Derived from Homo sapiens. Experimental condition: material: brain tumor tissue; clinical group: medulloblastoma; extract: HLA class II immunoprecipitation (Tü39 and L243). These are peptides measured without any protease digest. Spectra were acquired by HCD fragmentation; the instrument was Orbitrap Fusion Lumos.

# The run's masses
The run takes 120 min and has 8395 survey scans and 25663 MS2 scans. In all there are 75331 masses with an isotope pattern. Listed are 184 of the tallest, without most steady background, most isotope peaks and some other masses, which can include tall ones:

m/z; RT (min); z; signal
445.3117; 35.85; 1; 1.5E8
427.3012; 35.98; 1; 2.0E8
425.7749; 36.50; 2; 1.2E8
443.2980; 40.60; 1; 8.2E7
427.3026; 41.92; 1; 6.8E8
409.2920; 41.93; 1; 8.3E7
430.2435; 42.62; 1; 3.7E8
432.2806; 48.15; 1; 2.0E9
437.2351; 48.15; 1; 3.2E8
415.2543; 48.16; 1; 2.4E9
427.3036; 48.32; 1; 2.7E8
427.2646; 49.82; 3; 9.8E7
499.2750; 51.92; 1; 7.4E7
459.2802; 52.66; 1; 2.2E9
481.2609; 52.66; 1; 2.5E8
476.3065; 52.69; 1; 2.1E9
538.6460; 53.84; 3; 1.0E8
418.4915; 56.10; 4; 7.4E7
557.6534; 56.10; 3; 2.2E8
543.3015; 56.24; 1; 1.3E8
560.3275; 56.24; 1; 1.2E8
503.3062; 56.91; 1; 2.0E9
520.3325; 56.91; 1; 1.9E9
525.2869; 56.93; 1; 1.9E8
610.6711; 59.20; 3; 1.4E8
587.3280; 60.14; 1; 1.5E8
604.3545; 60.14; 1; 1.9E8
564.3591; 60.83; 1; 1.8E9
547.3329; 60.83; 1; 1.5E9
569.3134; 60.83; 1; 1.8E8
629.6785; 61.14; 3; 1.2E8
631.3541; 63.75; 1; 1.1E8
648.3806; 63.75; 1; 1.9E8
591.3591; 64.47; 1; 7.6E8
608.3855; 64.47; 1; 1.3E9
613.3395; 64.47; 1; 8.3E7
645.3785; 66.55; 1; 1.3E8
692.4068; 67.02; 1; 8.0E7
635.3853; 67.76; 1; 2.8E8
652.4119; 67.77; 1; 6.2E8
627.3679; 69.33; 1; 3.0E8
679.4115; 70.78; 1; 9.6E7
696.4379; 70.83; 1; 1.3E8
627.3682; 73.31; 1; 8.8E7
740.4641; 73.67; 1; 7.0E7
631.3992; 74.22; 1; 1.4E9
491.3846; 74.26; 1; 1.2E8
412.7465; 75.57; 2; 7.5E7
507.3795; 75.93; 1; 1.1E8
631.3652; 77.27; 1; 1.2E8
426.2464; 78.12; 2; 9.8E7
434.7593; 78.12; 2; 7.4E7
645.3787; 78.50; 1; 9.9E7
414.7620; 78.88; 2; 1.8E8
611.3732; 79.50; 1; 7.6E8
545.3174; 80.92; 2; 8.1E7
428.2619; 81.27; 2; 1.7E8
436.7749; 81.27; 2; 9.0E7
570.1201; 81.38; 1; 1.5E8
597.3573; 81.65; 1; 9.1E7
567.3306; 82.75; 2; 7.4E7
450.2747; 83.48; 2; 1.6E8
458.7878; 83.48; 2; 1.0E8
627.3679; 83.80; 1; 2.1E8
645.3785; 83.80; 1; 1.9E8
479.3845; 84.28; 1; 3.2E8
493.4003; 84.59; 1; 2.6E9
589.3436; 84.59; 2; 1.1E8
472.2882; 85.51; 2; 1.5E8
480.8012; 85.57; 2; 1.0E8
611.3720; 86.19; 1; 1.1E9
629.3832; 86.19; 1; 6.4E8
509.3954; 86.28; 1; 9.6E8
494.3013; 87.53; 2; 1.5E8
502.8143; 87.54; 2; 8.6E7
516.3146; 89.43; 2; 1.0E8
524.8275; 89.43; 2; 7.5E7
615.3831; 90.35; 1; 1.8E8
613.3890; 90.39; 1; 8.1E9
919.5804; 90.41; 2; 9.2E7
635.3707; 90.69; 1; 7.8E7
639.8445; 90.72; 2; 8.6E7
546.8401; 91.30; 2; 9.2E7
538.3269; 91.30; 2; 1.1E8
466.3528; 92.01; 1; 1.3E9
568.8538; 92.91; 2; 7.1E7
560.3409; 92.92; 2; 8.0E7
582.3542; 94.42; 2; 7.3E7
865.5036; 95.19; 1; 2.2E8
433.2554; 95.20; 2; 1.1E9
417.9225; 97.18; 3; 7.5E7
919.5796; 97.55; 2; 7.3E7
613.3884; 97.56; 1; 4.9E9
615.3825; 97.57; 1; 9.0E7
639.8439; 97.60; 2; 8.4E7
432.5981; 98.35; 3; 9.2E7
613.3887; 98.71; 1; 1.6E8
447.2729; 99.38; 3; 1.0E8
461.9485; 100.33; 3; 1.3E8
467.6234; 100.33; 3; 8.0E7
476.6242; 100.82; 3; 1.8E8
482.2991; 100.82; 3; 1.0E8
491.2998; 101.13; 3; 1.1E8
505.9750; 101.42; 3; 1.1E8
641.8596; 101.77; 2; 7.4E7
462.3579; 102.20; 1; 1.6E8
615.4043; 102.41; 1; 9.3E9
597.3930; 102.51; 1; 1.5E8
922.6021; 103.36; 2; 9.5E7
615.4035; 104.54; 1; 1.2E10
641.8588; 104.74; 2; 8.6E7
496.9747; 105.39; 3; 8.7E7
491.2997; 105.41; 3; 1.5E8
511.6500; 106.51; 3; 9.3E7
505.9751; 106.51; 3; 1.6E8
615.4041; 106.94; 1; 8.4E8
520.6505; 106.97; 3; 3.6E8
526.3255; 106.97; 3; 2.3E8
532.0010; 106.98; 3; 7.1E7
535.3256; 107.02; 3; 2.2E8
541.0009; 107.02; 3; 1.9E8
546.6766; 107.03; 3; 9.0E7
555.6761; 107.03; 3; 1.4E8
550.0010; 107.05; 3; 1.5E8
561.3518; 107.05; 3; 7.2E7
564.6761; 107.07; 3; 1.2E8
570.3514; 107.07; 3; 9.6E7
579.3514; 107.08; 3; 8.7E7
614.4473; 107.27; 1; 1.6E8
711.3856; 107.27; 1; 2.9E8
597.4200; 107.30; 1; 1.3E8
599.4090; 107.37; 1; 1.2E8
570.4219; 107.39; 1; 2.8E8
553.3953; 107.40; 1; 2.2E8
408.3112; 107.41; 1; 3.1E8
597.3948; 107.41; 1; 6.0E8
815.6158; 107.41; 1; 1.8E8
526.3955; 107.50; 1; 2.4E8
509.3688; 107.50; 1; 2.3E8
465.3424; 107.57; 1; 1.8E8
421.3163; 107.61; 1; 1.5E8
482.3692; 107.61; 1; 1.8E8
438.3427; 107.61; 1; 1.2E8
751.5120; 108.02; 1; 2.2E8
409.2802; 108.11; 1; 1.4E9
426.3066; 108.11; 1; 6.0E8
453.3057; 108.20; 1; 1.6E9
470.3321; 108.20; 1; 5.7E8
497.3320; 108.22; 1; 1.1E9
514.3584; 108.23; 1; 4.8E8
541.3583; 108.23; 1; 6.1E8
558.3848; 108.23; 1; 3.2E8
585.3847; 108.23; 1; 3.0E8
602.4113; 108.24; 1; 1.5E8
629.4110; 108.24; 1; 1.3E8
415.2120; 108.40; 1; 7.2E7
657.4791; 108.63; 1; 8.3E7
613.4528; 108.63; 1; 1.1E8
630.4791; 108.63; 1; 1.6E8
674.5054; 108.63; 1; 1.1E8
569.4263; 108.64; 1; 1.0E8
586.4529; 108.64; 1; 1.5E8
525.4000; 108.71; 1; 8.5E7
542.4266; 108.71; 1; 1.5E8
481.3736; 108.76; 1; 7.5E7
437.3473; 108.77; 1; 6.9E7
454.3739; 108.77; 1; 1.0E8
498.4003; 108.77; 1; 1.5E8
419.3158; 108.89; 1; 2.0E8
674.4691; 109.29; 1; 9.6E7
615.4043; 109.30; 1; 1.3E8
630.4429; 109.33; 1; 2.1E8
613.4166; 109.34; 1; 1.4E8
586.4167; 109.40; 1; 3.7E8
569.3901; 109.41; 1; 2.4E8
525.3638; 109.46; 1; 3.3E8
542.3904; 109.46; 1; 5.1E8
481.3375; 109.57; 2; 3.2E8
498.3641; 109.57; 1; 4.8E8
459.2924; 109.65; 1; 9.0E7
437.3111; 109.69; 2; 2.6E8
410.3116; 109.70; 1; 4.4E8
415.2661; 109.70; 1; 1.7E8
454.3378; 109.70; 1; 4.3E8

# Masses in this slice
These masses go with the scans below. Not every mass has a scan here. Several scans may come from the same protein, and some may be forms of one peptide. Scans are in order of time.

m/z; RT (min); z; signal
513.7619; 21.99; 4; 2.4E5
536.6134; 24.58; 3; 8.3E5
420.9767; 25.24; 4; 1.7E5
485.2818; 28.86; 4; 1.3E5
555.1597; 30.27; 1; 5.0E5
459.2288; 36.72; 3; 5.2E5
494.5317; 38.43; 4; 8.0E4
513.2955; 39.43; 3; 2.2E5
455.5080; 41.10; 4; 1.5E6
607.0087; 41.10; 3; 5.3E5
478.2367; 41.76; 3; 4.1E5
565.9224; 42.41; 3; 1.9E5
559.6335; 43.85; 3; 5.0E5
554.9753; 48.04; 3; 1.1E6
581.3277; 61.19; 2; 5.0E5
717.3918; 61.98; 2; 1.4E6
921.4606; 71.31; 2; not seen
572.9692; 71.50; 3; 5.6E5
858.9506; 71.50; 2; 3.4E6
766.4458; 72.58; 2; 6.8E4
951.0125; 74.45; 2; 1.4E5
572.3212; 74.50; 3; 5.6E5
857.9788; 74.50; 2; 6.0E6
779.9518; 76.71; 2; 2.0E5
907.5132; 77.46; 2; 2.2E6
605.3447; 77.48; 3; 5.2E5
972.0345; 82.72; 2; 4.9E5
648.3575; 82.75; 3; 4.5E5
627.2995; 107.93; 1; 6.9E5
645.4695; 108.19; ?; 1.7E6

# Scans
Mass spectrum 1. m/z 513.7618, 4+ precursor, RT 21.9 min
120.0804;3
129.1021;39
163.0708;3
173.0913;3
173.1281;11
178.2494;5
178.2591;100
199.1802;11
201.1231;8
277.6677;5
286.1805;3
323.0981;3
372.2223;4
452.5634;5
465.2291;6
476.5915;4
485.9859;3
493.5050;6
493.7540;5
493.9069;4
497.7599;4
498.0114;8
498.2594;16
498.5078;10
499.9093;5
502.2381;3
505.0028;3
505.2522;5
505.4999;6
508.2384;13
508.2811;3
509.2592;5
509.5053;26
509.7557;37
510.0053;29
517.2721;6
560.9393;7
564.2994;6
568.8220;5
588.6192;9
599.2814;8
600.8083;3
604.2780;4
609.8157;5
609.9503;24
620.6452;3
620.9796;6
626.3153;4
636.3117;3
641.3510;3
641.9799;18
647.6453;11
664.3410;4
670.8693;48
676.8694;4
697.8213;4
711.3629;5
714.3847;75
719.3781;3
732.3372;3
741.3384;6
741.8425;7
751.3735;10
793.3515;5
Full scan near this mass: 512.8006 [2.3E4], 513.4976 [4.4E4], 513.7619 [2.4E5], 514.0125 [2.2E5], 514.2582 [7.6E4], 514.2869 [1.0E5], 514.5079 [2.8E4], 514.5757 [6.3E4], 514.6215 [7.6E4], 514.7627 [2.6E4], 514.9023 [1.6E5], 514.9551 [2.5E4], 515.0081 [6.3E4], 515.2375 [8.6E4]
Marked peaks: y2 +GS (163.0708), y5 +KSS (465.2291), y6 +V (564.2994), y7 +F (711.3629), y12++ (697.8213), y13++ +S (741.3384), y15+++ +AK (560.9393), y16+++ +D (599.2814), y17+++ +K (641.9799), b2++ +KK (129.1021), b3 +D (372.2223), b5++ +AK (286.1805), y13-H2O++ (732.3372), b5-NH3++ (277.6677), parent-CH4SO++++ (497.7599), parent-H2O++++ (509.2592), parent-NH3++++ (509.5053), F immonium (120.0804), parent-CH4SO++++ isotope (498.0114), parent-CH4SO++++ 2nd isotope (498.2594), parent-CH4SO++++ 3rd isotope (498.5078), parent-NH3++++ isotope (509.7557), parent-NH3++++ 2nd isotope (510.0053), y13++ isotope (741.8425)
Ranking:
#1 KKDAKSNYKMM(+15.99)FVKSSGS (0.50)
#2 KKDAKSNYKM(+15.99)MFVKSSGS (0.50)
From: Small acidic protein (SMAP, O00193)

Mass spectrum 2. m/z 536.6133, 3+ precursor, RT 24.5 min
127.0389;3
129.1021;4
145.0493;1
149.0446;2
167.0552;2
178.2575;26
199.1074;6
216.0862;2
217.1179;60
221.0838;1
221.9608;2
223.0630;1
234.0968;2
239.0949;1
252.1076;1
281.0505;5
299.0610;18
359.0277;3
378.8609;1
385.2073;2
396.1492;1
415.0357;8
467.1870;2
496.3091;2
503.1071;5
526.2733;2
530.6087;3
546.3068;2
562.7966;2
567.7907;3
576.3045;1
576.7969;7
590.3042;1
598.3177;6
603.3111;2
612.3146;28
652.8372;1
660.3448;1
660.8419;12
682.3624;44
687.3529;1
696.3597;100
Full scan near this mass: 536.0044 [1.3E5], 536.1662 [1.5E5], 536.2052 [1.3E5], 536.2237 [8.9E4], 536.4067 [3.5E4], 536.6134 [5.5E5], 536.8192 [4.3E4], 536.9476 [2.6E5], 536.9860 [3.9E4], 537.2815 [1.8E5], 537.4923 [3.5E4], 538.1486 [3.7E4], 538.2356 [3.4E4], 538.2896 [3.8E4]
Marked peaks: y2 +PT (217.1179), y4 +PA (385.2073), b12++ (526.2733), b13++ +T (576.7969), b14++ +A (612.3146), b15++ +P (660.8419), b16++ +A (696.3597), y2-H2O (199.1074), b13-H2O++ (567.7907), b14-H2O++ (603.3111), b16-H2O++ (687.3529), parent-H2O+++ (530.6087)
Ranking:
#1 GGGERRGAPAAATAPAPT (0.90)
From: Histone H1.10 (H1-10, Q92522)

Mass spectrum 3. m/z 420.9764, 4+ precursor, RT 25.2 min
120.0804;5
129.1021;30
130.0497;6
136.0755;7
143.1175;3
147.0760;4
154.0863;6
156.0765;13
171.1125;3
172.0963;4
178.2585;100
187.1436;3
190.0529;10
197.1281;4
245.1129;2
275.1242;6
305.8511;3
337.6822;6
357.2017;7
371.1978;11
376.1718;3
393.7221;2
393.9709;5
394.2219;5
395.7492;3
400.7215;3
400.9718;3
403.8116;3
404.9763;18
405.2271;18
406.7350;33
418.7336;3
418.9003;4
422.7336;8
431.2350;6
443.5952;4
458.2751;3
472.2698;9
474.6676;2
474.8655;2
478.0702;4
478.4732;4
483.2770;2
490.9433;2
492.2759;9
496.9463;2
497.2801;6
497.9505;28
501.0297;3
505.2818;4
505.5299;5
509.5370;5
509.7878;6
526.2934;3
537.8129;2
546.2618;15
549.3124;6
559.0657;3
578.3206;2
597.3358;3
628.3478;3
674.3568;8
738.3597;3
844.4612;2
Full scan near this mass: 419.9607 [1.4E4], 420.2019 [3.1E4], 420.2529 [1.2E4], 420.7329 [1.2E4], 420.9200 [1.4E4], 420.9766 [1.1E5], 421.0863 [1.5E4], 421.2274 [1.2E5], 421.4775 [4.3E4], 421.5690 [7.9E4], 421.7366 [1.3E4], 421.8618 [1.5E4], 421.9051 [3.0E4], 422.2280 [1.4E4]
Marked peaks: y1 +Q (147.0760), y3 +RQ (431.2350), y4 +D (546.2618), y5 +K (674.3568), y5++ (337.6822), y6++ +L (394.2219), y7 +G (844.4612), y7++ (422.7336), y8++ +V (472.2698), y11+++ +RTK (443.5952), y12+++ +Y (497.9505), b1 +(+42.01)-M(+15.99) (190.0529), b5 (738.3597), y1-NH3 (130.0497), y10-NH3++ (578.3206), parent-CH4SO++++ (404.9763), int YRTK (549.3124), Y immonium (136.0755), parent-CH4SO++++ isotope (405.2271)
Ranking:
#1 (+42.01)-M(+15.99)YRTKVGLKDRQQ (0.99)
From: Cleavage stimulation factor subunit 1 (CSTF1, Q05048)

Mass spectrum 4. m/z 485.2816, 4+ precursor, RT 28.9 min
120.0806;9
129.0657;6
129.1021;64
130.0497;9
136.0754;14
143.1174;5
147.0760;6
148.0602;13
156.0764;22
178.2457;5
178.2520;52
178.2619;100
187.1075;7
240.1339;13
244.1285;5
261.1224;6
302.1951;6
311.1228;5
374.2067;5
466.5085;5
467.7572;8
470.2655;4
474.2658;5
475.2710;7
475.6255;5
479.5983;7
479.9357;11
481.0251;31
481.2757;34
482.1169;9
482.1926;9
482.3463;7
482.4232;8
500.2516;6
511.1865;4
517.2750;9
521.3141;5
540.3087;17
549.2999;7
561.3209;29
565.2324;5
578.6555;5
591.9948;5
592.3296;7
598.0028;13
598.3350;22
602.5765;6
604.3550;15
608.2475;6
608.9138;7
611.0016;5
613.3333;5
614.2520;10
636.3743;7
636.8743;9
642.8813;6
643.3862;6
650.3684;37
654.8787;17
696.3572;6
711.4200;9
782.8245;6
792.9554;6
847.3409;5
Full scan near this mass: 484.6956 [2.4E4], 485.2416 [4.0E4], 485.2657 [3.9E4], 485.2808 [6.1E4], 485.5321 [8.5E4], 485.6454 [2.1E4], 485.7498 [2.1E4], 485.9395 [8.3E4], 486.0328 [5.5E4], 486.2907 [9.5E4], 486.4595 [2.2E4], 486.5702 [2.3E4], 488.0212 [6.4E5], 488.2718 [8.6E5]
Marked peaks: y1 +E (148.0602), y2 +Y (311.1228), y5 +KEK (696.3572), y9++ (540.3087), y10++ +K (604.3550), y11++ +T (654.8787), y12++ +I (711.4200), y13++ +Y (792.9554), y14+++ +P (561.3209), b4 (517.2750), y1-H2O (130.0497), b2-NH3 (240.1339), b2-H2O++ (120.0806), b4-NH3 (500.2516), b5-NH3 (613.3333), parent-NH3++++ (481.0251), int PYI (374.2067), int KEKY (549.2999), Y immonium (136.0754), parent-NH3++++ isotope (481.2757)
Ranking:
#1 KQPYITKAAKLKEKYE (0.99)
From: High mobility group protein B3 (HMGB3, O15347)

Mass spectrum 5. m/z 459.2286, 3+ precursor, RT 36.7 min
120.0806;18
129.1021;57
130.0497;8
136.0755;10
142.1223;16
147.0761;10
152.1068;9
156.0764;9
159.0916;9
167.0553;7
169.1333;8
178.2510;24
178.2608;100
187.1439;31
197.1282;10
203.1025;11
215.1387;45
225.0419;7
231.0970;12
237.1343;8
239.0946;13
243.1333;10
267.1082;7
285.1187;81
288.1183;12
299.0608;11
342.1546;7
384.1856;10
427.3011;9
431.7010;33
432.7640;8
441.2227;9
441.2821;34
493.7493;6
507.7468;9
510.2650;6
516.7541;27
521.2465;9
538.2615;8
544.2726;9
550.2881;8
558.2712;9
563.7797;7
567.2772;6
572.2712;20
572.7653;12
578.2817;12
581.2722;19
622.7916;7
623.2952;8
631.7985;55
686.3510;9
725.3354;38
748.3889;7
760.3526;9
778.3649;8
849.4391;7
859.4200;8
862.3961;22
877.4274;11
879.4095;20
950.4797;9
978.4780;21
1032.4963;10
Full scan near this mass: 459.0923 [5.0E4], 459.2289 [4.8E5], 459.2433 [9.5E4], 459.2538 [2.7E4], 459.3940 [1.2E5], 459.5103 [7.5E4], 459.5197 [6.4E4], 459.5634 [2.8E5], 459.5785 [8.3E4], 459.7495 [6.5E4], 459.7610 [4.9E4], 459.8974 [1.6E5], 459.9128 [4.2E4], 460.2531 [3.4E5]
Marked peaks: y2 +HE (285.1187), y3 +V (384.1856), y4 +H (521.2465), y6 +GF (725.3354), y7 +H (862.3961), y7++ (431.7010), y9 +GL (1032.4963), y9++ (516.7541), y10++ +E (581.2722), y11++ +T (631.7985), b2 +LT (215.1387), y1-H2O (130.0497), y2-H2O (267.1082), y9-H2O++ (507.7468), y10-H2O++ (572.2712), y11-H2O++ (622.7916), b2-H2O (197.1282), a2 (187.1439), int TE-CO (203.1025), int TE (231.0970), int HV (237.1343), int TEG (288.1183), int HGF (342.1546), int GFHV (441.2227), F immonium (120.0806), y11-H2O++ isotope (623.2952)
Ranking:
#1 LTEGLHGFHVHE (0.99)
From: Superoxide dismutase [Cu-Zn] (SOD1, P00441)

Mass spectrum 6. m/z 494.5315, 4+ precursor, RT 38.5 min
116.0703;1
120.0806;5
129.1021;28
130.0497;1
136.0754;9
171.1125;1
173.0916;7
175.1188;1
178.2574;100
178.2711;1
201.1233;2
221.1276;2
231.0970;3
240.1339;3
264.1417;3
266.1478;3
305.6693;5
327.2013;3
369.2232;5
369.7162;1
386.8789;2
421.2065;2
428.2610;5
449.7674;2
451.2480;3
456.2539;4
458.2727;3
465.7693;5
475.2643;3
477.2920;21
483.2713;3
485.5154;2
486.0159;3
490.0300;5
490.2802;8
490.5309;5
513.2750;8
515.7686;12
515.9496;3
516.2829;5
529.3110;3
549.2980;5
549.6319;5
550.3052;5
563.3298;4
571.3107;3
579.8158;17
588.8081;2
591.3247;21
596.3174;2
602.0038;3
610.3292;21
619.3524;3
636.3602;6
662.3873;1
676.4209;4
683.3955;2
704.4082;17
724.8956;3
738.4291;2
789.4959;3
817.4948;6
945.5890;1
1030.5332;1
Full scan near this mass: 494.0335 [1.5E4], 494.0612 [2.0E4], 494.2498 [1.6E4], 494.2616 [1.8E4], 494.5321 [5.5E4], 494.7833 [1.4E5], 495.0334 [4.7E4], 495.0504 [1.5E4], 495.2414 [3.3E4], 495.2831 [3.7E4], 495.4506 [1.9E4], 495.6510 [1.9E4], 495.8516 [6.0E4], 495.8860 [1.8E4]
Marked peaks: y1 +R (175.1188), y3 +PP (369.2232), y4 +S (456.2539), y5 +G (513.2750), y6 +P (610.3292), y6++ (305.6693), y7 +K (738.4291), y7++ (369.7162), y9 +YE (1030.5332), y9++ (515.7686), y10++ +K (579.8158), y10+++ (386.8789), y11++ +I (636.3602), b4 (428.2610), b5 +Y (591.3247), b6 +I (704.4082), b7 +I (817.4948), b8 +K (945.5890), b10++ +YE (619.3524), b11++ +K (683.3955), y10-NH3++ (571.3107), a5 (563.3298), a7 (789.4959), parent-H2O++++ (490.0300), parent-NH3++++ (490.2802), int KYE (421.2065), Y immonium (136.0754), parent-NH3++++ isotope (490.5309)
Ranking:
#1 RITGYIIKYEKPGSPPR (0.99)
From: Fibronectin (FN1, P02751)

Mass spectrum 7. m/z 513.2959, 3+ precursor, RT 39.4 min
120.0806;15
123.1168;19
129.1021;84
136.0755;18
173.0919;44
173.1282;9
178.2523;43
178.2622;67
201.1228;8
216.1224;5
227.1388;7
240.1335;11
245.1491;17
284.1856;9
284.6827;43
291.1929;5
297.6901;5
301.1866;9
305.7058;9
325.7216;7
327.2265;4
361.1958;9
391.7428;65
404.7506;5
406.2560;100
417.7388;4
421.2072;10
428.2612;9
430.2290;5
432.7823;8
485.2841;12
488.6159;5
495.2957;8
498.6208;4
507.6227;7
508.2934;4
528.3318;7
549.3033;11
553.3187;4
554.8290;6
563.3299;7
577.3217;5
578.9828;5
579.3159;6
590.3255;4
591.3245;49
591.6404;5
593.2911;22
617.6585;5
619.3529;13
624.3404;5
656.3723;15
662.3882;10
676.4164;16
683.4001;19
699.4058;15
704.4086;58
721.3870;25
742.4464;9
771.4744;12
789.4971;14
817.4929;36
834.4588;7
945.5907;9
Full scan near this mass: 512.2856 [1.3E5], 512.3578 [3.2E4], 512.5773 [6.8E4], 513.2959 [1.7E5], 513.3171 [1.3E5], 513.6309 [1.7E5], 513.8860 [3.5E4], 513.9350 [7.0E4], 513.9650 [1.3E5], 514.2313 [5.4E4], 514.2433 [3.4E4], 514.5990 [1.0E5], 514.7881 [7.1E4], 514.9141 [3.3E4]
Compared with scan 6, the neutral mass is about 437.23 Da lighter. Recurring here: that scan's b4, b5, b6, b7, b8, b10++ and b11++. Shifted by that mass, divided by the ion's charge: scan 6's y6 to 173.0919 (y2 here), y9 to 593.2911 (y5 here), y10++ to 361.1958 (y6++ here), y11++ to 417.7388 (y7++ here).
Marked peaks: y2 +PG (173.0919), y3 +K (301.1866), y4 +E (430.2290), y5 +Y (593.2911), y6 +K (721.3870), y6++ (361.1958), y7++ +I (417.7388), b4 (428.2612), b5 +Y (591.3245), b6 +I (704.4086), b7 +I (817.4929), b8 +K (945.5907), b9++ +Y (554.8290), b10++ +E (619.3529), b11++ +K (683.4001), a5 (563.3299), a6 (676.4164), a7 (789.4971), parent-NH3+++ (507.6227), int KYE (421.2072), int KYEK (549.3033), Y immonium (136.0755)
Ranking:
#1 RITGYIIKYEKPG (0.99)
From: Fibronectin (FN1, P02751)

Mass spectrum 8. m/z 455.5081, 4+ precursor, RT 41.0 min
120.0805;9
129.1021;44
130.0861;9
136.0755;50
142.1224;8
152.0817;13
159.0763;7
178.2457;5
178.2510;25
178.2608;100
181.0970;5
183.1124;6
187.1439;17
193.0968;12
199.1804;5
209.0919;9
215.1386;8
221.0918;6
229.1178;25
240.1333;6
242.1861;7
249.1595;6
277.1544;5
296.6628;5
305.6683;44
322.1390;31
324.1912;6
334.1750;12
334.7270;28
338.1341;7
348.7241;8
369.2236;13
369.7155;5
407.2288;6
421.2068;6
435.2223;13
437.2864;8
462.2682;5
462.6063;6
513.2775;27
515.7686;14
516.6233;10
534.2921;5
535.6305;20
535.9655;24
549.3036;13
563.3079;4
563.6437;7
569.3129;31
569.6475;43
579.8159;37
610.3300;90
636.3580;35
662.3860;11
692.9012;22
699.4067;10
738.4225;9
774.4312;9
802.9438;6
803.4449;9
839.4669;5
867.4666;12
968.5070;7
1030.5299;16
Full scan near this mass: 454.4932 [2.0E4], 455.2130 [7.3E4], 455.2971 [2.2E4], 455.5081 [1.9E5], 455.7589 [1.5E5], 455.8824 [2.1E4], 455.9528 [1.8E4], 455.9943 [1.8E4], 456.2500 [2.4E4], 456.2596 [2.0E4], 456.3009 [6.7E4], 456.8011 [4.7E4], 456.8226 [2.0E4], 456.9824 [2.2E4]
Relative to scan 6, this peptide measures about 156.09 Da lighter. Shared peaks include scan 6's y6, y6++, y7, y7++, y9, y9++, y10++ and y11++. Moved by the same mass: scan 6's b5 to 435.2223 (b4 here).
Marked peaks: y3 +PPR (369.2236), y5 +GS (513.2775), y6 +P (610.3300), y6++ (305.6683), y7 +K (738.4225), y7++ (369.7155), y8 +E (867.4666), y9 +Y (1030.5299), y9++ (515.7686), y10++ +K (579.8159), y11++ +I (636.3580), y12++ +I (692.9012), y12+++ (462.2682), y14++ +GY (802.9438), y14+++ (535.6305), y15+++ +T (569.3129), b2 +IT (215.1386), b4 +GY (435.2223), b14++ (774.4312), b14+++ (516.6233), y6-H2O++ (296.6628), a2 (187.1439), a4 (407.2288), int TG (159.0763), int GY-CO (193.0968), int GY (221.0918), int IK (242.1861), int YI-CO (249.1595), int YI (277.1544), int TGY (322.1390), int GYI (334.1750), int KYE (421.2068), int IKYE (534.2921), int KYEK (549.3036), Y immonium (136.0755), y12+++ isotope (462.6063), y14+++ isotope (535.9655), y15+++ isotope (569.6475), y14++ isotope (803.4449)
Ranking:
#1 ITGYIIKYEKPGSPPR (0.99)
From: Fibronectin (FN1, P02751)

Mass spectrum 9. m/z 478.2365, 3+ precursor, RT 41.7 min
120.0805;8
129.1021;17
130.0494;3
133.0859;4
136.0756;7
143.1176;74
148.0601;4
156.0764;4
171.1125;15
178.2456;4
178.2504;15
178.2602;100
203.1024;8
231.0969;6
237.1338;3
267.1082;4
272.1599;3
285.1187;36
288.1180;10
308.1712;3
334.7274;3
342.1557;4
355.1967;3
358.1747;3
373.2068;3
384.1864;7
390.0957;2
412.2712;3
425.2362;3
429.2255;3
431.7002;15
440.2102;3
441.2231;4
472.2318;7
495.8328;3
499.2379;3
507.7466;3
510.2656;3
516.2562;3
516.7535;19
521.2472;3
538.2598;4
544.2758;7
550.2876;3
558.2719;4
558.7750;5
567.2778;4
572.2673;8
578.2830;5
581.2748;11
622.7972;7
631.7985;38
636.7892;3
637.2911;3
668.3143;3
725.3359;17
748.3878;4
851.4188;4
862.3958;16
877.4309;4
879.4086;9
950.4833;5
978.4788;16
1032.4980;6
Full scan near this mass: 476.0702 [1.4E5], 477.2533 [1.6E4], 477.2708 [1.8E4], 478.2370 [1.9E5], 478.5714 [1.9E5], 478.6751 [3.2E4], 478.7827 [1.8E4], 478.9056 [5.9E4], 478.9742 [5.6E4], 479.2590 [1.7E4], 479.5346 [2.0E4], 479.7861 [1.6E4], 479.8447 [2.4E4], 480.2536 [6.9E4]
Compared with scan 5, this peptide measures about 57.02 Da heavier. Shared peaks include that scan's y4, y6, y7, y7++, y9, y9++, y10++ and y11++. Shifted by that mass: scan 5's b2 to 272.1599 (b3 here).
Marked peaks: y1 +E (148.0601), y2 +H (285.1187), y3 +V (384.1864), y4 +H (521.2472), y5 +F (668.3143), y6 +G (725.3359), y7 +H (862.3958), y7++ (431.7002), y9 +GL (1032.4980), y9++ (516.7535), y10++ +E (581.2748), y11++ +T (631.7985), b2 +GL (171.1125), b3 +T (272.1599), y1-H2O (130.0494), y2-H2O (267.1082), y9-H2O++ (507.7466), y10-H2O++ (572.2673), y11-H2O++ (622.7972), b5-H2O (440.2102), b10-H2O++ (516.2562), a2 (143.1176), parent-H2O+++ (472.2318), int TE-CO (203.1024), int TE (231.0969), int HV (237.1338), int TEG (288.1180), int GLH (308.1712), int HGF (342.1557), int GFHV (441.2231), F immonium (120.0805)
Ranking:
#1 GLTEGLHGFHVHE (0.99)
From: Superoxide dismutase [Cu-Zn] (SOD1, P00441)

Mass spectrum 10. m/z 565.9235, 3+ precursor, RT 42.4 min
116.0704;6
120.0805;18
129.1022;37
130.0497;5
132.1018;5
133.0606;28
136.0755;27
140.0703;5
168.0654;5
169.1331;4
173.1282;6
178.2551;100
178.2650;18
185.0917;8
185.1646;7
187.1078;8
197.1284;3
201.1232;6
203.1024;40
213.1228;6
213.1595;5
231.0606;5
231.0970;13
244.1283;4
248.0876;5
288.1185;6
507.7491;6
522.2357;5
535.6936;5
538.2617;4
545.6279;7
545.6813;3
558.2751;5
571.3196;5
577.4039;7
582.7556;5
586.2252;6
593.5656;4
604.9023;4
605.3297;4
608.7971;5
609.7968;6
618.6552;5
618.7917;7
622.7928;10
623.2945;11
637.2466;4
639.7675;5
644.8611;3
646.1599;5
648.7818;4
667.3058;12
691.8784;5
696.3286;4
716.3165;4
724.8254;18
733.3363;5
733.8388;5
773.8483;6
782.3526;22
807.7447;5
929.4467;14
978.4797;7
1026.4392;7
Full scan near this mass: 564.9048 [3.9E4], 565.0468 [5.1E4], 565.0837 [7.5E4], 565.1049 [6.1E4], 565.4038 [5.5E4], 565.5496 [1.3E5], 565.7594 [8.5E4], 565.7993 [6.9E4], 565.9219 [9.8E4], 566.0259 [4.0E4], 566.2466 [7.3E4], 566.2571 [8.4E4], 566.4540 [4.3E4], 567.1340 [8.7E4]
Marked peaks: y1 +N (133.0606), y2 +D (248.0876), y13++ (733.3363), b2 +TE (231.0970), b3 +G (288.1185), b5 +LH (538.2617), b9 (978.4797), b10++ +H (558.2751), b11++ +E (622.7928), b12++ +F (696.3286), b14++ +GD (782.3526), y2-NH3 (231.0606), y11-NH3++ (639.7675), a2 (203.1024), F immonium (120.0805), b11++ isotope (623.2945), y13++ isotope (733.8388)
Ranking:
#1 TEGLHGFHVHEFGDN (0.99)
From: Superoxide dismutase [Cu-Zn] (SOD1, P00441)

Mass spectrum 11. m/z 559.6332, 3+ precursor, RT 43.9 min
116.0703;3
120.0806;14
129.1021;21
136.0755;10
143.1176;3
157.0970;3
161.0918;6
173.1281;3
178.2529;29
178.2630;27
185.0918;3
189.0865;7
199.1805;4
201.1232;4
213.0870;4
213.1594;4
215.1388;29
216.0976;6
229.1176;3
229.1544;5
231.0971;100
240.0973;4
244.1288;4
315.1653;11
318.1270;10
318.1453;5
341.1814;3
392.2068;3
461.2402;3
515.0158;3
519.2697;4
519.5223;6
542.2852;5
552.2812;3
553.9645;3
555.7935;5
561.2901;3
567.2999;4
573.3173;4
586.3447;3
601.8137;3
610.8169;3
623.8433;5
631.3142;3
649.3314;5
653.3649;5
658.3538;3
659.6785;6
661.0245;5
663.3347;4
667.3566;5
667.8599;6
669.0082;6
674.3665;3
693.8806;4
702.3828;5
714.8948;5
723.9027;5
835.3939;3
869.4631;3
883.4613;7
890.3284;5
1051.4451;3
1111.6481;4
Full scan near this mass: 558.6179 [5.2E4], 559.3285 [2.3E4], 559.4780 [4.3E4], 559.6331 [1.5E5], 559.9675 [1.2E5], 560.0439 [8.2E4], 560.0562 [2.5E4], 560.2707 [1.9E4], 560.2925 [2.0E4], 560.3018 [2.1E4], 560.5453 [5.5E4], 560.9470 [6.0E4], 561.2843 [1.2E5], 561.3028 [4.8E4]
Marked peaks: y2 +PD (231.0971), y3 +S (318.1270), b2 +TS (189.0865), b6 (649.3314), b8 +GE (835.3939), b11++ +KAV (567.2999), b12++ +L (623.8433), b14++ +LS (723.9027), y2-H2O (213.0870), b3-H2O (318.1453), b6-H2O (631.3142), b14-H2O++ (714.8948), a2 (161.0918), int GEK (315.1653), F immonium (120.0806)
Ranking:
#1 TSFGKQGEKAVLLSPD (0.90)
From: MAM domain-containing protein 2 (MAMDC2, Q7Z304)

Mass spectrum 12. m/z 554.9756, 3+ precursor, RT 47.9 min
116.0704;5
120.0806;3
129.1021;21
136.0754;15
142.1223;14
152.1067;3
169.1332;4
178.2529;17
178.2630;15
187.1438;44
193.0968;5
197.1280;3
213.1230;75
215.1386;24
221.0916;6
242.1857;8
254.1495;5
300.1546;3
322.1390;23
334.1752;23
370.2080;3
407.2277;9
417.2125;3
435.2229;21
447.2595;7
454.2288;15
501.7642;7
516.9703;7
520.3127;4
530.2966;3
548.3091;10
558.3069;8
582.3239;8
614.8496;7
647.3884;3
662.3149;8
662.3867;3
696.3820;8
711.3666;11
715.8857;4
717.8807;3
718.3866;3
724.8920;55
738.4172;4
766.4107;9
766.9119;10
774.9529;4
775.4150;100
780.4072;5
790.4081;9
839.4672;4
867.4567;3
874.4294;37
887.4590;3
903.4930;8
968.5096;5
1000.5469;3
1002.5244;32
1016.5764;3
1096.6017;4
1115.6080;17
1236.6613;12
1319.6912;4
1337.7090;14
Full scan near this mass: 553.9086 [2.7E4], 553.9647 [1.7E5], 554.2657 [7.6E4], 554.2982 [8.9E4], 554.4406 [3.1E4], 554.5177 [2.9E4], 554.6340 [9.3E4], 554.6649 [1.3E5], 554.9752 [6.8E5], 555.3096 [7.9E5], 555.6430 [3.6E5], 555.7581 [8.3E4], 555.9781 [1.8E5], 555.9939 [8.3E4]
Relative to scan 8, this peptide measures about 156.10 Da lighter. The peaks in common include that scan's b2 and b4. Moved by the same mass: that scan's y3 to 213.1230 (y2 here), y6 to 454.2288 (y5 here), y7 to 582.3239 (y6 here), y8 to 711.3666 (y7 here), y9 to 874.4294 (y8 here).
Marked peaks: y1 +P (116.0704), y2 +P (213.1230), y3 +S (300.1546), y5 +PG (454.2288), y6 +K (582.3239), y7 +E (711.3666), y8 +Y (874.4294), y9 +K (1002.5244), y9++ (501.7642), y10 +I (1115.6080), y10++ (558.3069), y11++ +I (614.8496), y12++ +Y (696.3820), y13++ +G (724.8920), y14++ +T (775.4150), b2 +IT (215.1386), b4 +GY (435.2229), b5 +I (548.3091), y13-H2O++ (715.8857), y14-H2O++ (766.4107), b2-H2O (197.1280), b3-H2O (254.1495), b4-H2O (417.2125), b5-H2O (530.2966), a2 (187.1438), a4 (407.2277), a5 (520.3127), int GY-CO (193.0968), int GY (221.0916), int IK (242.1857), int TGY (322.1390), int GYI (334.1752), int KPGS (370.2080), int GYII (447.2595), Y immonium (136.0754), y14-H2O++ isotope (766.9119)
Ranking:
#1 ITGYIIKYEKPGSPP (0.99)
From: Fibronectin (FN1, P02751)

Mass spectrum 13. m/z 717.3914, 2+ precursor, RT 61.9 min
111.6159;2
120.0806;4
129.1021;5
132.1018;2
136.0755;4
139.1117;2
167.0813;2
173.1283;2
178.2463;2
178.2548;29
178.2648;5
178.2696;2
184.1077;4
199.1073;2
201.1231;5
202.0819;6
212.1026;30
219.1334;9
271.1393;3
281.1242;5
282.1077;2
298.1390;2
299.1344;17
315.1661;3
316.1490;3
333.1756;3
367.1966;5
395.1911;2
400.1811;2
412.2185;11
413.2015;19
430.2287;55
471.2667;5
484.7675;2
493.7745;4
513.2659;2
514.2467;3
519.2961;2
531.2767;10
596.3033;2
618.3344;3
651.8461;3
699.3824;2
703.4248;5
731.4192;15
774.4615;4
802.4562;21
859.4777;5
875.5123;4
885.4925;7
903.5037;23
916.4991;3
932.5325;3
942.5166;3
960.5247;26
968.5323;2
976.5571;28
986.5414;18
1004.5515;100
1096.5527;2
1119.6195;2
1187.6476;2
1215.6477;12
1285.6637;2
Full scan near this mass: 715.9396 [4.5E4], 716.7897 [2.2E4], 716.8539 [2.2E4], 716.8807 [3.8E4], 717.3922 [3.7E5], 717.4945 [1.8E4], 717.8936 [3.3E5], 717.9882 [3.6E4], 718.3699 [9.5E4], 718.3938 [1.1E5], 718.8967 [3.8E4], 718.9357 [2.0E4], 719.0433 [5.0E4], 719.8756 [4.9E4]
Marked peaks: y1 +L (132.1018), y2 +S (219.1334), y3 +N (333.1756), y4 +P (430.2287), y5 +T (531.2767), y10 (1119.6195), b2 +SN (202.0819), b3 +L (315.1661), b4 +R (471.2667), b5 +F (618.3344), b6 +L (731.4192), b7 +A (802.4562), b8 +T (903.5037), b9 +T (1004.5515), b11 +PN (1215.6477), b12++ +S (651.8461), y2-H2O (201.1231), y3-NH3 (316.1490), y4-H2O (412.2185), y4-NH3 (413.2015), y5-H2O (513.2659), y5-NH3 (514.2467), b3-NH3 (298.1390), b8-H2O (885.4925), b9-H2O (986.5414), b9-H2O++ (493.7745), b12-NH3 (1285.6637), a6 (703.4248), a7 (774.4615), a8 (875.5123), a9 (976.5571), a11 (1187.6476), int PN-CO (184.1077), int TP (199.1073), int PN (212.1026), int PNS-H2O (281.1242), int PNS (299.1344), int TPNS (400.1811), F immonium (120.0806)
Ranking:
#1 SNLRFLATTPNSL (0.99)
From: Fibronectin (FN1, P02751)

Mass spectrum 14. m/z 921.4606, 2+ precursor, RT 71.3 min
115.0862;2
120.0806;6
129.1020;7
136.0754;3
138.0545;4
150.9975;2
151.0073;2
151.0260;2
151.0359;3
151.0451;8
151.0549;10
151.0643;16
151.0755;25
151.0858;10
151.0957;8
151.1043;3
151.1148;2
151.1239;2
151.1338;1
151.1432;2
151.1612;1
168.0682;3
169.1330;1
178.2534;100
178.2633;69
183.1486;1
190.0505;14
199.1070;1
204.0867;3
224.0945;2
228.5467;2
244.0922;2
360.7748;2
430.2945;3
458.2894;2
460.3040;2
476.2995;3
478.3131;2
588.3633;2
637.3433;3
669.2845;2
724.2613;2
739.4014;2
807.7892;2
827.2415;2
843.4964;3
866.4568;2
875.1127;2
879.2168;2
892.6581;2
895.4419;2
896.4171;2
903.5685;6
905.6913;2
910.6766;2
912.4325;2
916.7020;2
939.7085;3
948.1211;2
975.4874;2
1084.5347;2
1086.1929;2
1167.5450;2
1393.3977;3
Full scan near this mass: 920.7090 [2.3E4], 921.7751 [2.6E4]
Marked peaks: -
Ranking: unassigned

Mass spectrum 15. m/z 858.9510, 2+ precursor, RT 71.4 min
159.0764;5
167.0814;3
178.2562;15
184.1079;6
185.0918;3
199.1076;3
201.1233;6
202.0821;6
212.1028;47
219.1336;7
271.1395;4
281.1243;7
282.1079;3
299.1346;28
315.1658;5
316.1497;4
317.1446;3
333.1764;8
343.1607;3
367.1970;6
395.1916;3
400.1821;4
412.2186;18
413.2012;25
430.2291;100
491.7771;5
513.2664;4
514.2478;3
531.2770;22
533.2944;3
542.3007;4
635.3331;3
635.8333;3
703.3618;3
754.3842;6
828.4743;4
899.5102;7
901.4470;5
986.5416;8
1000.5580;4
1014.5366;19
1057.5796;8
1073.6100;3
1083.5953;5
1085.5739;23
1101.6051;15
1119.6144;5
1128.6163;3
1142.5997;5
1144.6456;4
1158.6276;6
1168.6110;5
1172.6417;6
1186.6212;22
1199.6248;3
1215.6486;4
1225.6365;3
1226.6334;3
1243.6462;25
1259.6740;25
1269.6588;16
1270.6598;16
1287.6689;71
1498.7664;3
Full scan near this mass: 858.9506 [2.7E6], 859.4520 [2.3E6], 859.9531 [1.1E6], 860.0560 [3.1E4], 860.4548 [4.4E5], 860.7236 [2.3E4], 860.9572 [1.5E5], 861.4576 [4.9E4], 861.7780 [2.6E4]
Against scan 13, this peptide measures about 283.12 Da heavier. The peaks in common include that scan's y2, y3, y4, y5 and y10. Moved by the same mass: scan 13's b4 to 754.3842 (b7 here), b5 to 901.4470 (b8 here), b6 to 1014.5366 (b9 here), b7 to 1085.5739 (b10 here), b8 to 1186.6212 (b11 here).
Marked peaks: y2 +SL (219.1336), y3 +N (333.1764), y4 +P (430.2291), y5 +T (531.2770), y7 +AT (703.3618), y10 +RFL (1119.6144), b7 (754.3842), b8 +F (901.4470), b9 +L (1014.5366), b10 +A (1085.5739), b11 +T (1186.6212), b12 +T (1287.6689), b14 +PN (1498.7664), y2-H2O (201.1233), y3-H2O (315.1658), y3-NH3 (316.1497), y4-H2O (412.2186), y4-NH3 (413.2012), y5-H2O (513.2664), y5-NH3 (514.2478), y10-H2O (1101.6051), b11-H2O (1168.6110), b12-H2O (1269.6588), b12-H2O++ (635.3331), a2 (159.0764), a9 (986.5416), a10 (1057.5796), a11 (1158.6276), a12 (1259.6740), int PS-H2O (167.0814), int PN-CO (184.1079), int PS (185.0918), int TP (199.1076), int SN (202.0821), int PN (212.1028), int PSN-H2O (281.1243), int PSN (299.1346), int TPNS (400.1821), b12-H2O++ isotope (635.8333), b12-H2O isotope (1270.6598)
Ranking:
#1 DAPSNLRFLATTPNSL (0.99)
From: Fibronectin (FN1, P02751)

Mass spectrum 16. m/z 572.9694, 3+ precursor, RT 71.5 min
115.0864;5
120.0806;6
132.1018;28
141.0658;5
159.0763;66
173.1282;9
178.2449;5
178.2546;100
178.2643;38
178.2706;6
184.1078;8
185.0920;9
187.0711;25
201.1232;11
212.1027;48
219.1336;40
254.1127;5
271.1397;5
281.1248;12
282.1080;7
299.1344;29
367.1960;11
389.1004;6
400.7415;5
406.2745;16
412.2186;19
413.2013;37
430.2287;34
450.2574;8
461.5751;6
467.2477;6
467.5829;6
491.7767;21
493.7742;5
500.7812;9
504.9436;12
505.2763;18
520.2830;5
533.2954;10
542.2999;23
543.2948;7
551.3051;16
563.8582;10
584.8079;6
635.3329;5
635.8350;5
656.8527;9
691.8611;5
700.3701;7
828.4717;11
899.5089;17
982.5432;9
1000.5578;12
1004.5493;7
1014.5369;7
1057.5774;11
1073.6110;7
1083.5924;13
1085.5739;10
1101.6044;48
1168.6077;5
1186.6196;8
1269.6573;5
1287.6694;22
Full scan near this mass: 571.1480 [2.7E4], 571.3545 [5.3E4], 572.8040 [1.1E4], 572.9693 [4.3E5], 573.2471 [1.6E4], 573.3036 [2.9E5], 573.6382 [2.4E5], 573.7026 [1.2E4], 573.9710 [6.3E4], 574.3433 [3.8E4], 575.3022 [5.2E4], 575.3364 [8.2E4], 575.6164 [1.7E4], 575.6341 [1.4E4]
The same neutral mass as scan 15, in a different charge state and at about the same time. Recurring here: that scan's b9, b10, b11, b12, y2 and y4.
Marked peaks: y1 +L (132.1018), y2 +S (219.1336), y4 +PN (430.2287), b2 +DA (187.0711), b9 (1014.5369), b10 +A (1085.5739), b10++ (543.2948), b11 +T (1186.6196), b12 +T (1287.6694), y2-H2O (201.1232), y4-H2O (412.2186), y4-NH3 (413.2013), y10-H2O (1101.6044), y10-H2O++ (551.3051), b11-H2O (1168.6077), b11-H2O++ (584.8079), b12-H2O (1269.6573), b12-H2O++ (635.3329), a2 (159.0763), a10 (1057.5774), int PN-CO (184.1078), int PS (185.0920), int PN (212.1027), int PSN-H2O (281.1248), int PSN (299.1344), F immonium (120.0806), b12-H2O++ isotope (635.8350)
Ranking:
#1 DAPSNLRFLATTPNSL (0.90)
From: Fibronectin (FN1, P02751)

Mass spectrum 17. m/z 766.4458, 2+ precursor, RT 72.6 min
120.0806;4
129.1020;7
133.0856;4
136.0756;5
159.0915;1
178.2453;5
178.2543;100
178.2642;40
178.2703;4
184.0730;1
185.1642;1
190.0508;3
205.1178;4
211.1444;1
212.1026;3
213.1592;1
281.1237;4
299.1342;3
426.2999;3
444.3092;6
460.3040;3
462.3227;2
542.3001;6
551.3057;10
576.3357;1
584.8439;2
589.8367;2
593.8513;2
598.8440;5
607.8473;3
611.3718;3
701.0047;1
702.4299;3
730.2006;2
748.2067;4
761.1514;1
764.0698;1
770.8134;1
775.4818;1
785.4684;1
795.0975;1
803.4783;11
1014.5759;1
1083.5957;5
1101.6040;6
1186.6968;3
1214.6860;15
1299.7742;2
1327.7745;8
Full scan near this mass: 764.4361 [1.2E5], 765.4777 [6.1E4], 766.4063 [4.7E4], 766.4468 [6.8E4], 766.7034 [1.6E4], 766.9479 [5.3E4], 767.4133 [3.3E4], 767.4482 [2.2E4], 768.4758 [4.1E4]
Marked peaks: y2 +VS (205.1178), b6 (702.4299), b7 +T (803.4783), b9 +PN (1014.5759), b10 +S (1101.6040), b10++ (551.3057), b11 +L (1214.6860), b11++ (607.8473), b12 +L (1327.7745), b7-H2O (785.4684), b10-H2O (1083.5957), b10-H2O++ (542.3001), b11-H2O++ (598.8440), a7 (775.4818), a11 (1186.6968), a12 (1299.7742), int PNS-H2O (281.1237), int PNS (299.1342), F immonium (120.0806)
Ranking:
#1 LRFLATTPNSLLVS (0.90)
From: Fibronectin (FN1, P02751)

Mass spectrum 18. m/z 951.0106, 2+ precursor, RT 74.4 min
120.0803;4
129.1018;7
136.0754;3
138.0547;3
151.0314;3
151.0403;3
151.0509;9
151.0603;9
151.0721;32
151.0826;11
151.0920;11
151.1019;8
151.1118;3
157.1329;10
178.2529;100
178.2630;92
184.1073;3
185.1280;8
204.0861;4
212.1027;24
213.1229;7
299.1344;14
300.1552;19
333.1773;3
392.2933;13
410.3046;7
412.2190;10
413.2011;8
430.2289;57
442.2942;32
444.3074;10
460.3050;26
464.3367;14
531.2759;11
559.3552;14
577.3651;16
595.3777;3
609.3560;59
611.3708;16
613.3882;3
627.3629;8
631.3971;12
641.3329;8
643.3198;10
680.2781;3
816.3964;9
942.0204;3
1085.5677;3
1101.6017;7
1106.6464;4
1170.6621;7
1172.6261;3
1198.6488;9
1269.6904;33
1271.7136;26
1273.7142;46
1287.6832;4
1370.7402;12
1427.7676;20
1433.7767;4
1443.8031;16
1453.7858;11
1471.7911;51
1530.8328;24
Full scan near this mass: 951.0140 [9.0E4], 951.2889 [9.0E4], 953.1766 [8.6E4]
Against scan 15, this peptide measures about 184.12 Da heavier. The peaks in common include that scan's y3, y4 and y5. Moved by the same mass: scan 15's b8 to 1085.5677 (b10 here), b9 to 1198.6488 (b11 here), b10 to 1269.6904 (b12 here), b11 to 1370.7402 (b13 here), b12 to 1471.7911 (b14 here).
Marked peaks: y3 +NSL (333.1773), y4 +P (430.2289), y5 +T (531.2759), y13 (1433.7767), y14 +P (1530.8328), b2 +AI (185.1280), b3 +D (300.1552), b10 (1085.5677), b11 +L (1198.6488), b12 +A (1269.6904), b13 +T (1370.7402), b14 +T (1471.7911), y4-H2O (412.2190), y4-NH3 (413.2011), y10-H2O (1101.6017), b14-H2O (1453.7858), a2 (157.1329), a11 (1170.6621), int PSN (299.1344), F immonium (120.0803)
Ranking:
#1 AIDAPSNLRFLATTPNSL (0.99)
From: Fibronectin (FN1, P02751)

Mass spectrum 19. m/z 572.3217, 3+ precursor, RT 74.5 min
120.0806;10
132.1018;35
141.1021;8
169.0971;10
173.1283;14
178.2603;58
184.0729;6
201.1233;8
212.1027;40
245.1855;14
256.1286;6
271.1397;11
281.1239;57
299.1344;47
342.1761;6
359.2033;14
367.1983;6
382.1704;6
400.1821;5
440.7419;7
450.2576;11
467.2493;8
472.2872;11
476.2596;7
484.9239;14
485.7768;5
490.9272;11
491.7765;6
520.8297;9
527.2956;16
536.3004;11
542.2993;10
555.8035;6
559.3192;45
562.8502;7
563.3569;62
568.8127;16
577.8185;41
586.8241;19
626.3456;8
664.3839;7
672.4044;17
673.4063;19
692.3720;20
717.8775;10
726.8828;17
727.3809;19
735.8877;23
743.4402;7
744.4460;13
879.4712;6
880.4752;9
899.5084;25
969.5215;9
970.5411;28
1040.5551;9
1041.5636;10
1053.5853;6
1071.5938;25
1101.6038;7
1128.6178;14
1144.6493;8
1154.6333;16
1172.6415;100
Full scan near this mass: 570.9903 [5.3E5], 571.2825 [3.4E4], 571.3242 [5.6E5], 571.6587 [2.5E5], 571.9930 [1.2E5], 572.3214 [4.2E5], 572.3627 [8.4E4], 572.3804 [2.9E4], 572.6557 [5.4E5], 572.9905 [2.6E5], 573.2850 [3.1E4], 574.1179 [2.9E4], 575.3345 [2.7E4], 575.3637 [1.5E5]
Marked peaks: y1 +L (132.1018), y2 +L (245.1855), b2 +AP (169.0971), b3 +S (256.1286), b8 (899.5084), b8++ (450.2576), b9 +A (970.5411), b9++ (485.7768), b10 +T (1071.5938), b10++ (536.3004), b11 +T (1172.6415), b11++ (586.8241), b13++ +PN (692.3720), b14++ +S (735.8877), y6-H2O (626.3456), y12-H2O++ (664.3839), b10-H2O (1053.5853), b10-H2O++ (527.2956), b11-H2O (1154.6333), b11-H2O++ (577.8185), b14-H2O++ (726.8828), b14-NH3++ (727.3809), a2 (141.1021), a11 (1144.6493), int SL-CO (173.1283), int SL (201.1233), int PN (212.1027), int PSN-H2O (281.1239), int PSN (299.1344), int TPNS (400.1821), F immonium (120.0806)
Ranking:
#1 APSNLRFLATTPNSLL (0.99)
From: Fibronectin (FN1, P02751)
Further peaks fit a co-eluting peptide: APVPQVAFSAALSLPRS [z=3] - y3 (359.2033), y4 (472.2872), y5 (559.3192), y6 (672.4044), y7 (743.4402)

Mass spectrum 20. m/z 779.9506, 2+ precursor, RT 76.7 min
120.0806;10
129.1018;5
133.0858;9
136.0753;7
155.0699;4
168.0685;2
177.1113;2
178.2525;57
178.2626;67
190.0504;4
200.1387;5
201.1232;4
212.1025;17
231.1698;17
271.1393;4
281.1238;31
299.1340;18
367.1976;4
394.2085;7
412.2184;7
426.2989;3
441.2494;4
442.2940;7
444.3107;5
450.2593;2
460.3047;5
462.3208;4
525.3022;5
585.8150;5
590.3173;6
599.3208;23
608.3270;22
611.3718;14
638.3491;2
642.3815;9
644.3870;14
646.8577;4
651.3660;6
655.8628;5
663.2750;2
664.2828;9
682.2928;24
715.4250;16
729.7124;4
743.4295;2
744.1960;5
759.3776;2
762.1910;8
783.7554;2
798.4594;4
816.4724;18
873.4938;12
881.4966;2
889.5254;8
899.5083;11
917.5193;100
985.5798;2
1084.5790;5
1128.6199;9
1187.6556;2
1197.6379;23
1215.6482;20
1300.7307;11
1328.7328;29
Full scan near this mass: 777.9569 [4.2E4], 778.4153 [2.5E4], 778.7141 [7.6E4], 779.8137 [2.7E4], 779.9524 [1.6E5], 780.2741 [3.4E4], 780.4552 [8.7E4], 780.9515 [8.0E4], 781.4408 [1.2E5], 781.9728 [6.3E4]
Marked peaks: y2 +LV (231.1698), y6 (642.3815), y7 +T (743.4295), b5 (644.3870), b6 +A (715.4250), b7 +T (816.4724), b8 +T (917.5193), b10 +PN (1128.6199), b11 +S (1215.6482), b11++ (608.3270), b12 +L (1328.7328), b7-H2O (798.4594), b8-H2O (899.5083), b8-H2O++ (450.2593), b11-H2O (1197.6379), b11-H2O++ (599.3208), b12-H2O++ (655.8628), a2 (200.1387), a8 (889.5254), a11 (1187.6556), a12 (1300.7307), int SL (201.1232), int PN (212.1025), int PNS-H2O (281.1238), int PNS (299.1340), int PNSL (412.2184), int PNSLL (525.3022), F immonium (120.0806)
Ranking:
#1 NLRFLATTPNSLLV (0.99)
From: Fibronectin (FN1, P02751)

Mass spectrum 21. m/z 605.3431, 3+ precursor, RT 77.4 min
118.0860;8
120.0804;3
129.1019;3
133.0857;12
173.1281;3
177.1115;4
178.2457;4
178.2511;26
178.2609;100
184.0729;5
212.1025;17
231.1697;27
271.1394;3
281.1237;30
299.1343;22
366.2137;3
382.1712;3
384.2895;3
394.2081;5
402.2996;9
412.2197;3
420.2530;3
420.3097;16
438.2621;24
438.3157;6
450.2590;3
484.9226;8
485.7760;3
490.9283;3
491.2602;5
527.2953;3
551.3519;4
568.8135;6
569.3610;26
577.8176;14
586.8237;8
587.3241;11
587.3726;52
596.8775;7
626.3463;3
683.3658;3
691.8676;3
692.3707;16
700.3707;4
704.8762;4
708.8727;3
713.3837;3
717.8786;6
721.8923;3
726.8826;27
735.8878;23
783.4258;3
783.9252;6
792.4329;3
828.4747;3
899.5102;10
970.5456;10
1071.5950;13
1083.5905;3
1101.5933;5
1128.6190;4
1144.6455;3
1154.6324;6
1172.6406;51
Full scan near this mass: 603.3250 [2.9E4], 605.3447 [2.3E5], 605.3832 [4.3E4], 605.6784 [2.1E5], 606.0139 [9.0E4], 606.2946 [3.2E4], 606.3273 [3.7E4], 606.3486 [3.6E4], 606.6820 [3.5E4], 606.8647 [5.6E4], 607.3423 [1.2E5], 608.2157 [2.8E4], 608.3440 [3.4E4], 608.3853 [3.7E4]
Against scan 19, this peptide measures about 99.06 Da heavier. Recurring here: scan 19's b8++, b9, b9++, b10, b11, b11++, b13++ and b14++. Shifted by that mass: scan 19's y1 to 231.1697 (y2 here).
Marked peaks: y1 +V (118.0860), y2 +L (231.1697), b8 (899.5102), b8++ (450.2590), b9 +A (970.5456), b9++ (485.7760), b10 +T (1071.5950), b11 +T (1172.6406), b11++ (586.8237), b13++ +PN (692.3707), b14++ +S (735.8878), b15++ +L (792.4329), b10-H2O++ (527.2953), b11-H2O (1154.6324), b11-H2O++ (577.8176), b12-H2O++ (626.3463), b13-H2O++ (683.3658), b14-H2O++ (726.8826), b15-H2O++ (783.4258), a11 (1144.6455), int PSN-H2O (281.1237), int PSN (299.1343), int PSNL (412.2197), F immonium (120.0804), b11++ isotope (587.3241)
Ranking:
#1 APSNLRFLATTPNSLLV (0.99)
From: Fibronectin (FN1, P02751)

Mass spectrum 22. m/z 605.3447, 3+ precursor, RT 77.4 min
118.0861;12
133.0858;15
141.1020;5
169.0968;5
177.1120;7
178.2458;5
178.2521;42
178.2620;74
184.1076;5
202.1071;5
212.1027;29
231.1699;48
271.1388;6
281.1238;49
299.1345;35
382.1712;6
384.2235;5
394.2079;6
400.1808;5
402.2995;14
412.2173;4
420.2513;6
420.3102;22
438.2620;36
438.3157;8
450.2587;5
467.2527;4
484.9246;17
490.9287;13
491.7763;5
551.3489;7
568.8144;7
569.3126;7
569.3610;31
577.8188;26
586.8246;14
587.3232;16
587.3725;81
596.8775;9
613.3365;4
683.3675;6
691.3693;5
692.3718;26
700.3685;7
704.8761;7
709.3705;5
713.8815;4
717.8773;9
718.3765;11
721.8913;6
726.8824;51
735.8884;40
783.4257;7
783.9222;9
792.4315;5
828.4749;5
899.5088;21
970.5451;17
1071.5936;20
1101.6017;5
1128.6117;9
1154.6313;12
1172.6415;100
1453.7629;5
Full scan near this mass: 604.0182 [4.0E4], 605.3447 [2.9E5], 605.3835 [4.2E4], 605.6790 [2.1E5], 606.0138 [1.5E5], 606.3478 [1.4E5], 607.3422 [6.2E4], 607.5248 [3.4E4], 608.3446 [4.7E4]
The same precursor as scan 21 and at about the same time. Recurring here: scan 21's b10, b11, b11++, b13++, b14++, b15++, y1 and y2.
Marked peaks: y1 +V (118.0861), y2 +L (231.1699), b2 +AP (169.0968), b8 (899.5088), b8++ (450.2587), b9 +A (970.5451), b10 +T (1071.5936), b11 +T (1172.6415), b11++ (586.8246), b13++ +PN (692.3718), b14++ +S (735.8884), b15++ +L (792.4315), b11-H2O (1154.6313), b11-H2O++ (577.8188), b13-H2O++ (683.3675), b14-H2O++ (726.8824), b15-H2O++ (783.4257), b15-NH3++ (783.9222), a2 (141.1020), int PSN-H2O (281.1238), int PSN (299.1345), int TPNS (400.1808), int PSNL (412.2173), b11++ isotope (587.3232)
Ranking:
#1 APSNLRFLATTPNSLLV (0.99)
From: Fibronectin (FN1, P02751)

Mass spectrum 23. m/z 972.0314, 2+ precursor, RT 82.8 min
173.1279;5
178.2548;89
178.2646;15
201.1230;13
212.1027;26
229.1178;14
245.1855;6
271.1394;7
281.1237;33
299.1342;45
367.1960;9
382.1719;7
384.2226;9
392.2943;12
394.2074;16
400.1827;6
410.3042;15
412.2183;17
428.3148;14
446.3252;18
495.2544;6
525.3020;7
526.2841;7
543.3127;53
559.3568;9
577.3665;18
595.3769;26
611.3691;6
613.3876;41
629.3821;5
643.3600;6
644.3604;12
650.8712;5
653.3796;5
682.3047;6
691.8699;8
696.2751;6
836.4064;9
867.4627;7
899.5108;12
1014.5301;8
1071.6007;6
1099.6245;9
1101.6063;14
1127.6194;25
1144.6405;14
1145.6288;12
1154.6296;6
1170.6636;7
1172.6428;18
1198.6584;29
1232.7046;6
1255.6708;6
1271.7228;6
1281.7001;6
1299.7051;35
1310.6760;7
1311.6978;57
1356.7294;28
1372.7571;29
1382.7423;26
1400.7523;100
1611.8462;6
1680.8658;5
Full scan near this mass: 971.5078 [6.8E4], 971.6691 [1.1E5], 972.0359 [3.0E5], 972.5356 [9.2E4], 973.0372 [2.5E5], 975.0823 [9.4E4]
Against scan 19, this peptide measures about 228.10 Da heavier. Recurring here: that scan's y2. Moved by the same mass: that scan's b8 to 1127.6194 (b10 here), b9 to 1198.6584 (b11 here), b10 to 1299.7051 (b12 here), b11 to 1400.7523 (b13 here).
Marked peaks: y2 +LL (245.1855), y5 +PNS (543.3127), y6 +T (644.3604), y11 (1232.7046), b2 +ID (229.1178), b8 (867.4627), b9 +F (1014.5301), b10 +L (1127.6194), b11 +A (1198.6584), b12 +T (1299.7051), b13 +T (1400.7523), b15 +PN (1611.8462), y5-H2O (525.3020), y5-NH3 (526.2841), b12-H2O (1281.7001), b13-H2O (1382.7423), b13-H2O++ (691.8699), b16-H2O (1680.8658), a2 (201.1230), a10 (1099.6245), a11 (1170.6636), a13 (1372.7571), int PSN-H2O (281.1237), int PSN (299.1342), int TPNS (400.1827), int PSNL (412.2183)
Ranking:
#1 IDAPSNLRFLATTPNSLL (0.99)
From: Fibronectin (FN1, P02751)

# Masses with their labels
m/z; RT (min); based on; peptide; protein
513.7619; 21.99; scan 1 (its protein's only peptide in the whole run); KKDAKSNYKMM(+15.99)FVKSSGS (site uncertain); SMAP (rests on one peptide)
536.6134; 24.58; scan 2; GGGERRGAPAAATAPAPT; H1-10
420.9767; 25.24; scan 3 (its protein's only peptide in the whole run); (+42.01)-M(+15.99)YRTKVGLKDRQQ; CSTF1 (rests on one peptide)
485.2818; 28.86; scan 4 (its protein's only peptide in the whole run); KQPYITKAAKLKEKYE; HMGB3 (rests on one peptide)
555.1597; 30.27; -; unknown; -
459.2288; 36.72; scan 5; LTEGLHGFHVHE; SOD1
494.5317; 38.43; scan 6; RITGYIIKYEKPGSPPR; FN1
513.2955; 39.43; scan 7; RITGYIIKYEKPG; FN1
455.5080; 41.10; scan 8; ITGYIIKYEKPGSPPR; FN1
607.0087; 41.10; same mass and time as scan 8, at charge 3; ITGYIIKYEKPGSPPR; FN1
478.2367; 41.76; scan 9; GLTEGLHGFHVHE; SOD1
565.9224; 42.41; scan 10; TEGLHGFHVHEFGDN; SOD1
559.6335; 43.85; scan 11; TSFGKQGEKAVLLSPD; MAMDC2
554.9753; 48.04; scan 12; ITGYIIKYEKPGSPP; FN1
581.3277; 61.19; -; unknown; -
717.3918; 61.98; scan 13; SNLRFLATTPNSL; FN1
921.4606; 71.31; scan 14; unknown; -
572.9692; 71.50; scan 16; DAPSNLRFLATTPNSL; FN1
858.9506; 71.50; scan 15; DAPSNLRFLATTPNSL; FN1
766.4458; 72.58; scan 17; LRFLATTPNSLLVS; FN1
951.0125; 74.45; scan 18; AIDAPSNLRFLATTPNSL; FN1
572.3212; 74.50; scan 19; APSNLRFLATTPNSLL; FN1
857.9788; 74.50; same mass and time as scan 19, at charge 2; APSNLRFLATTPNSLL; FN1
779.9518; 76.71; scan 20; NLRFLATTPNSLLV; FN1
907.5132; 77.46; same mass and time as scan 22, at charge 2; APSNLRFLATTPNSLLV; FN1
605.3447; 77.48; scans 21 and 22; APSNLRFLATTPNSLLV; FN1
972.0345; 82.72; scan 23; IDAPSNLRFLATTPNSLL; FN1
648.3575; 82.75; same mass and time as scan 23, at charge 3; IDAPSNLRFLATTPNSLL; FN1
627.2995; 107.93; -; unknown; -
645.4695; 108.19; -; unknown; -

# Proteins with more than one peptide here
- Scans 5, 9 and 10: 3 peptides of Superoxide dismutase [Cu-Zn] (SOD1, P00441). These scans cover residues 38-54 of its 154 residues.
- Scans 6, 7, 8, 12, 13, 15, 16, 17, 18, 19, 20, 21, 22 and 23: 12 peptides of Fibronectin (FN1, P02751). These scans cover residues 1993-2013 and 2020-2036 of its 2477 residues.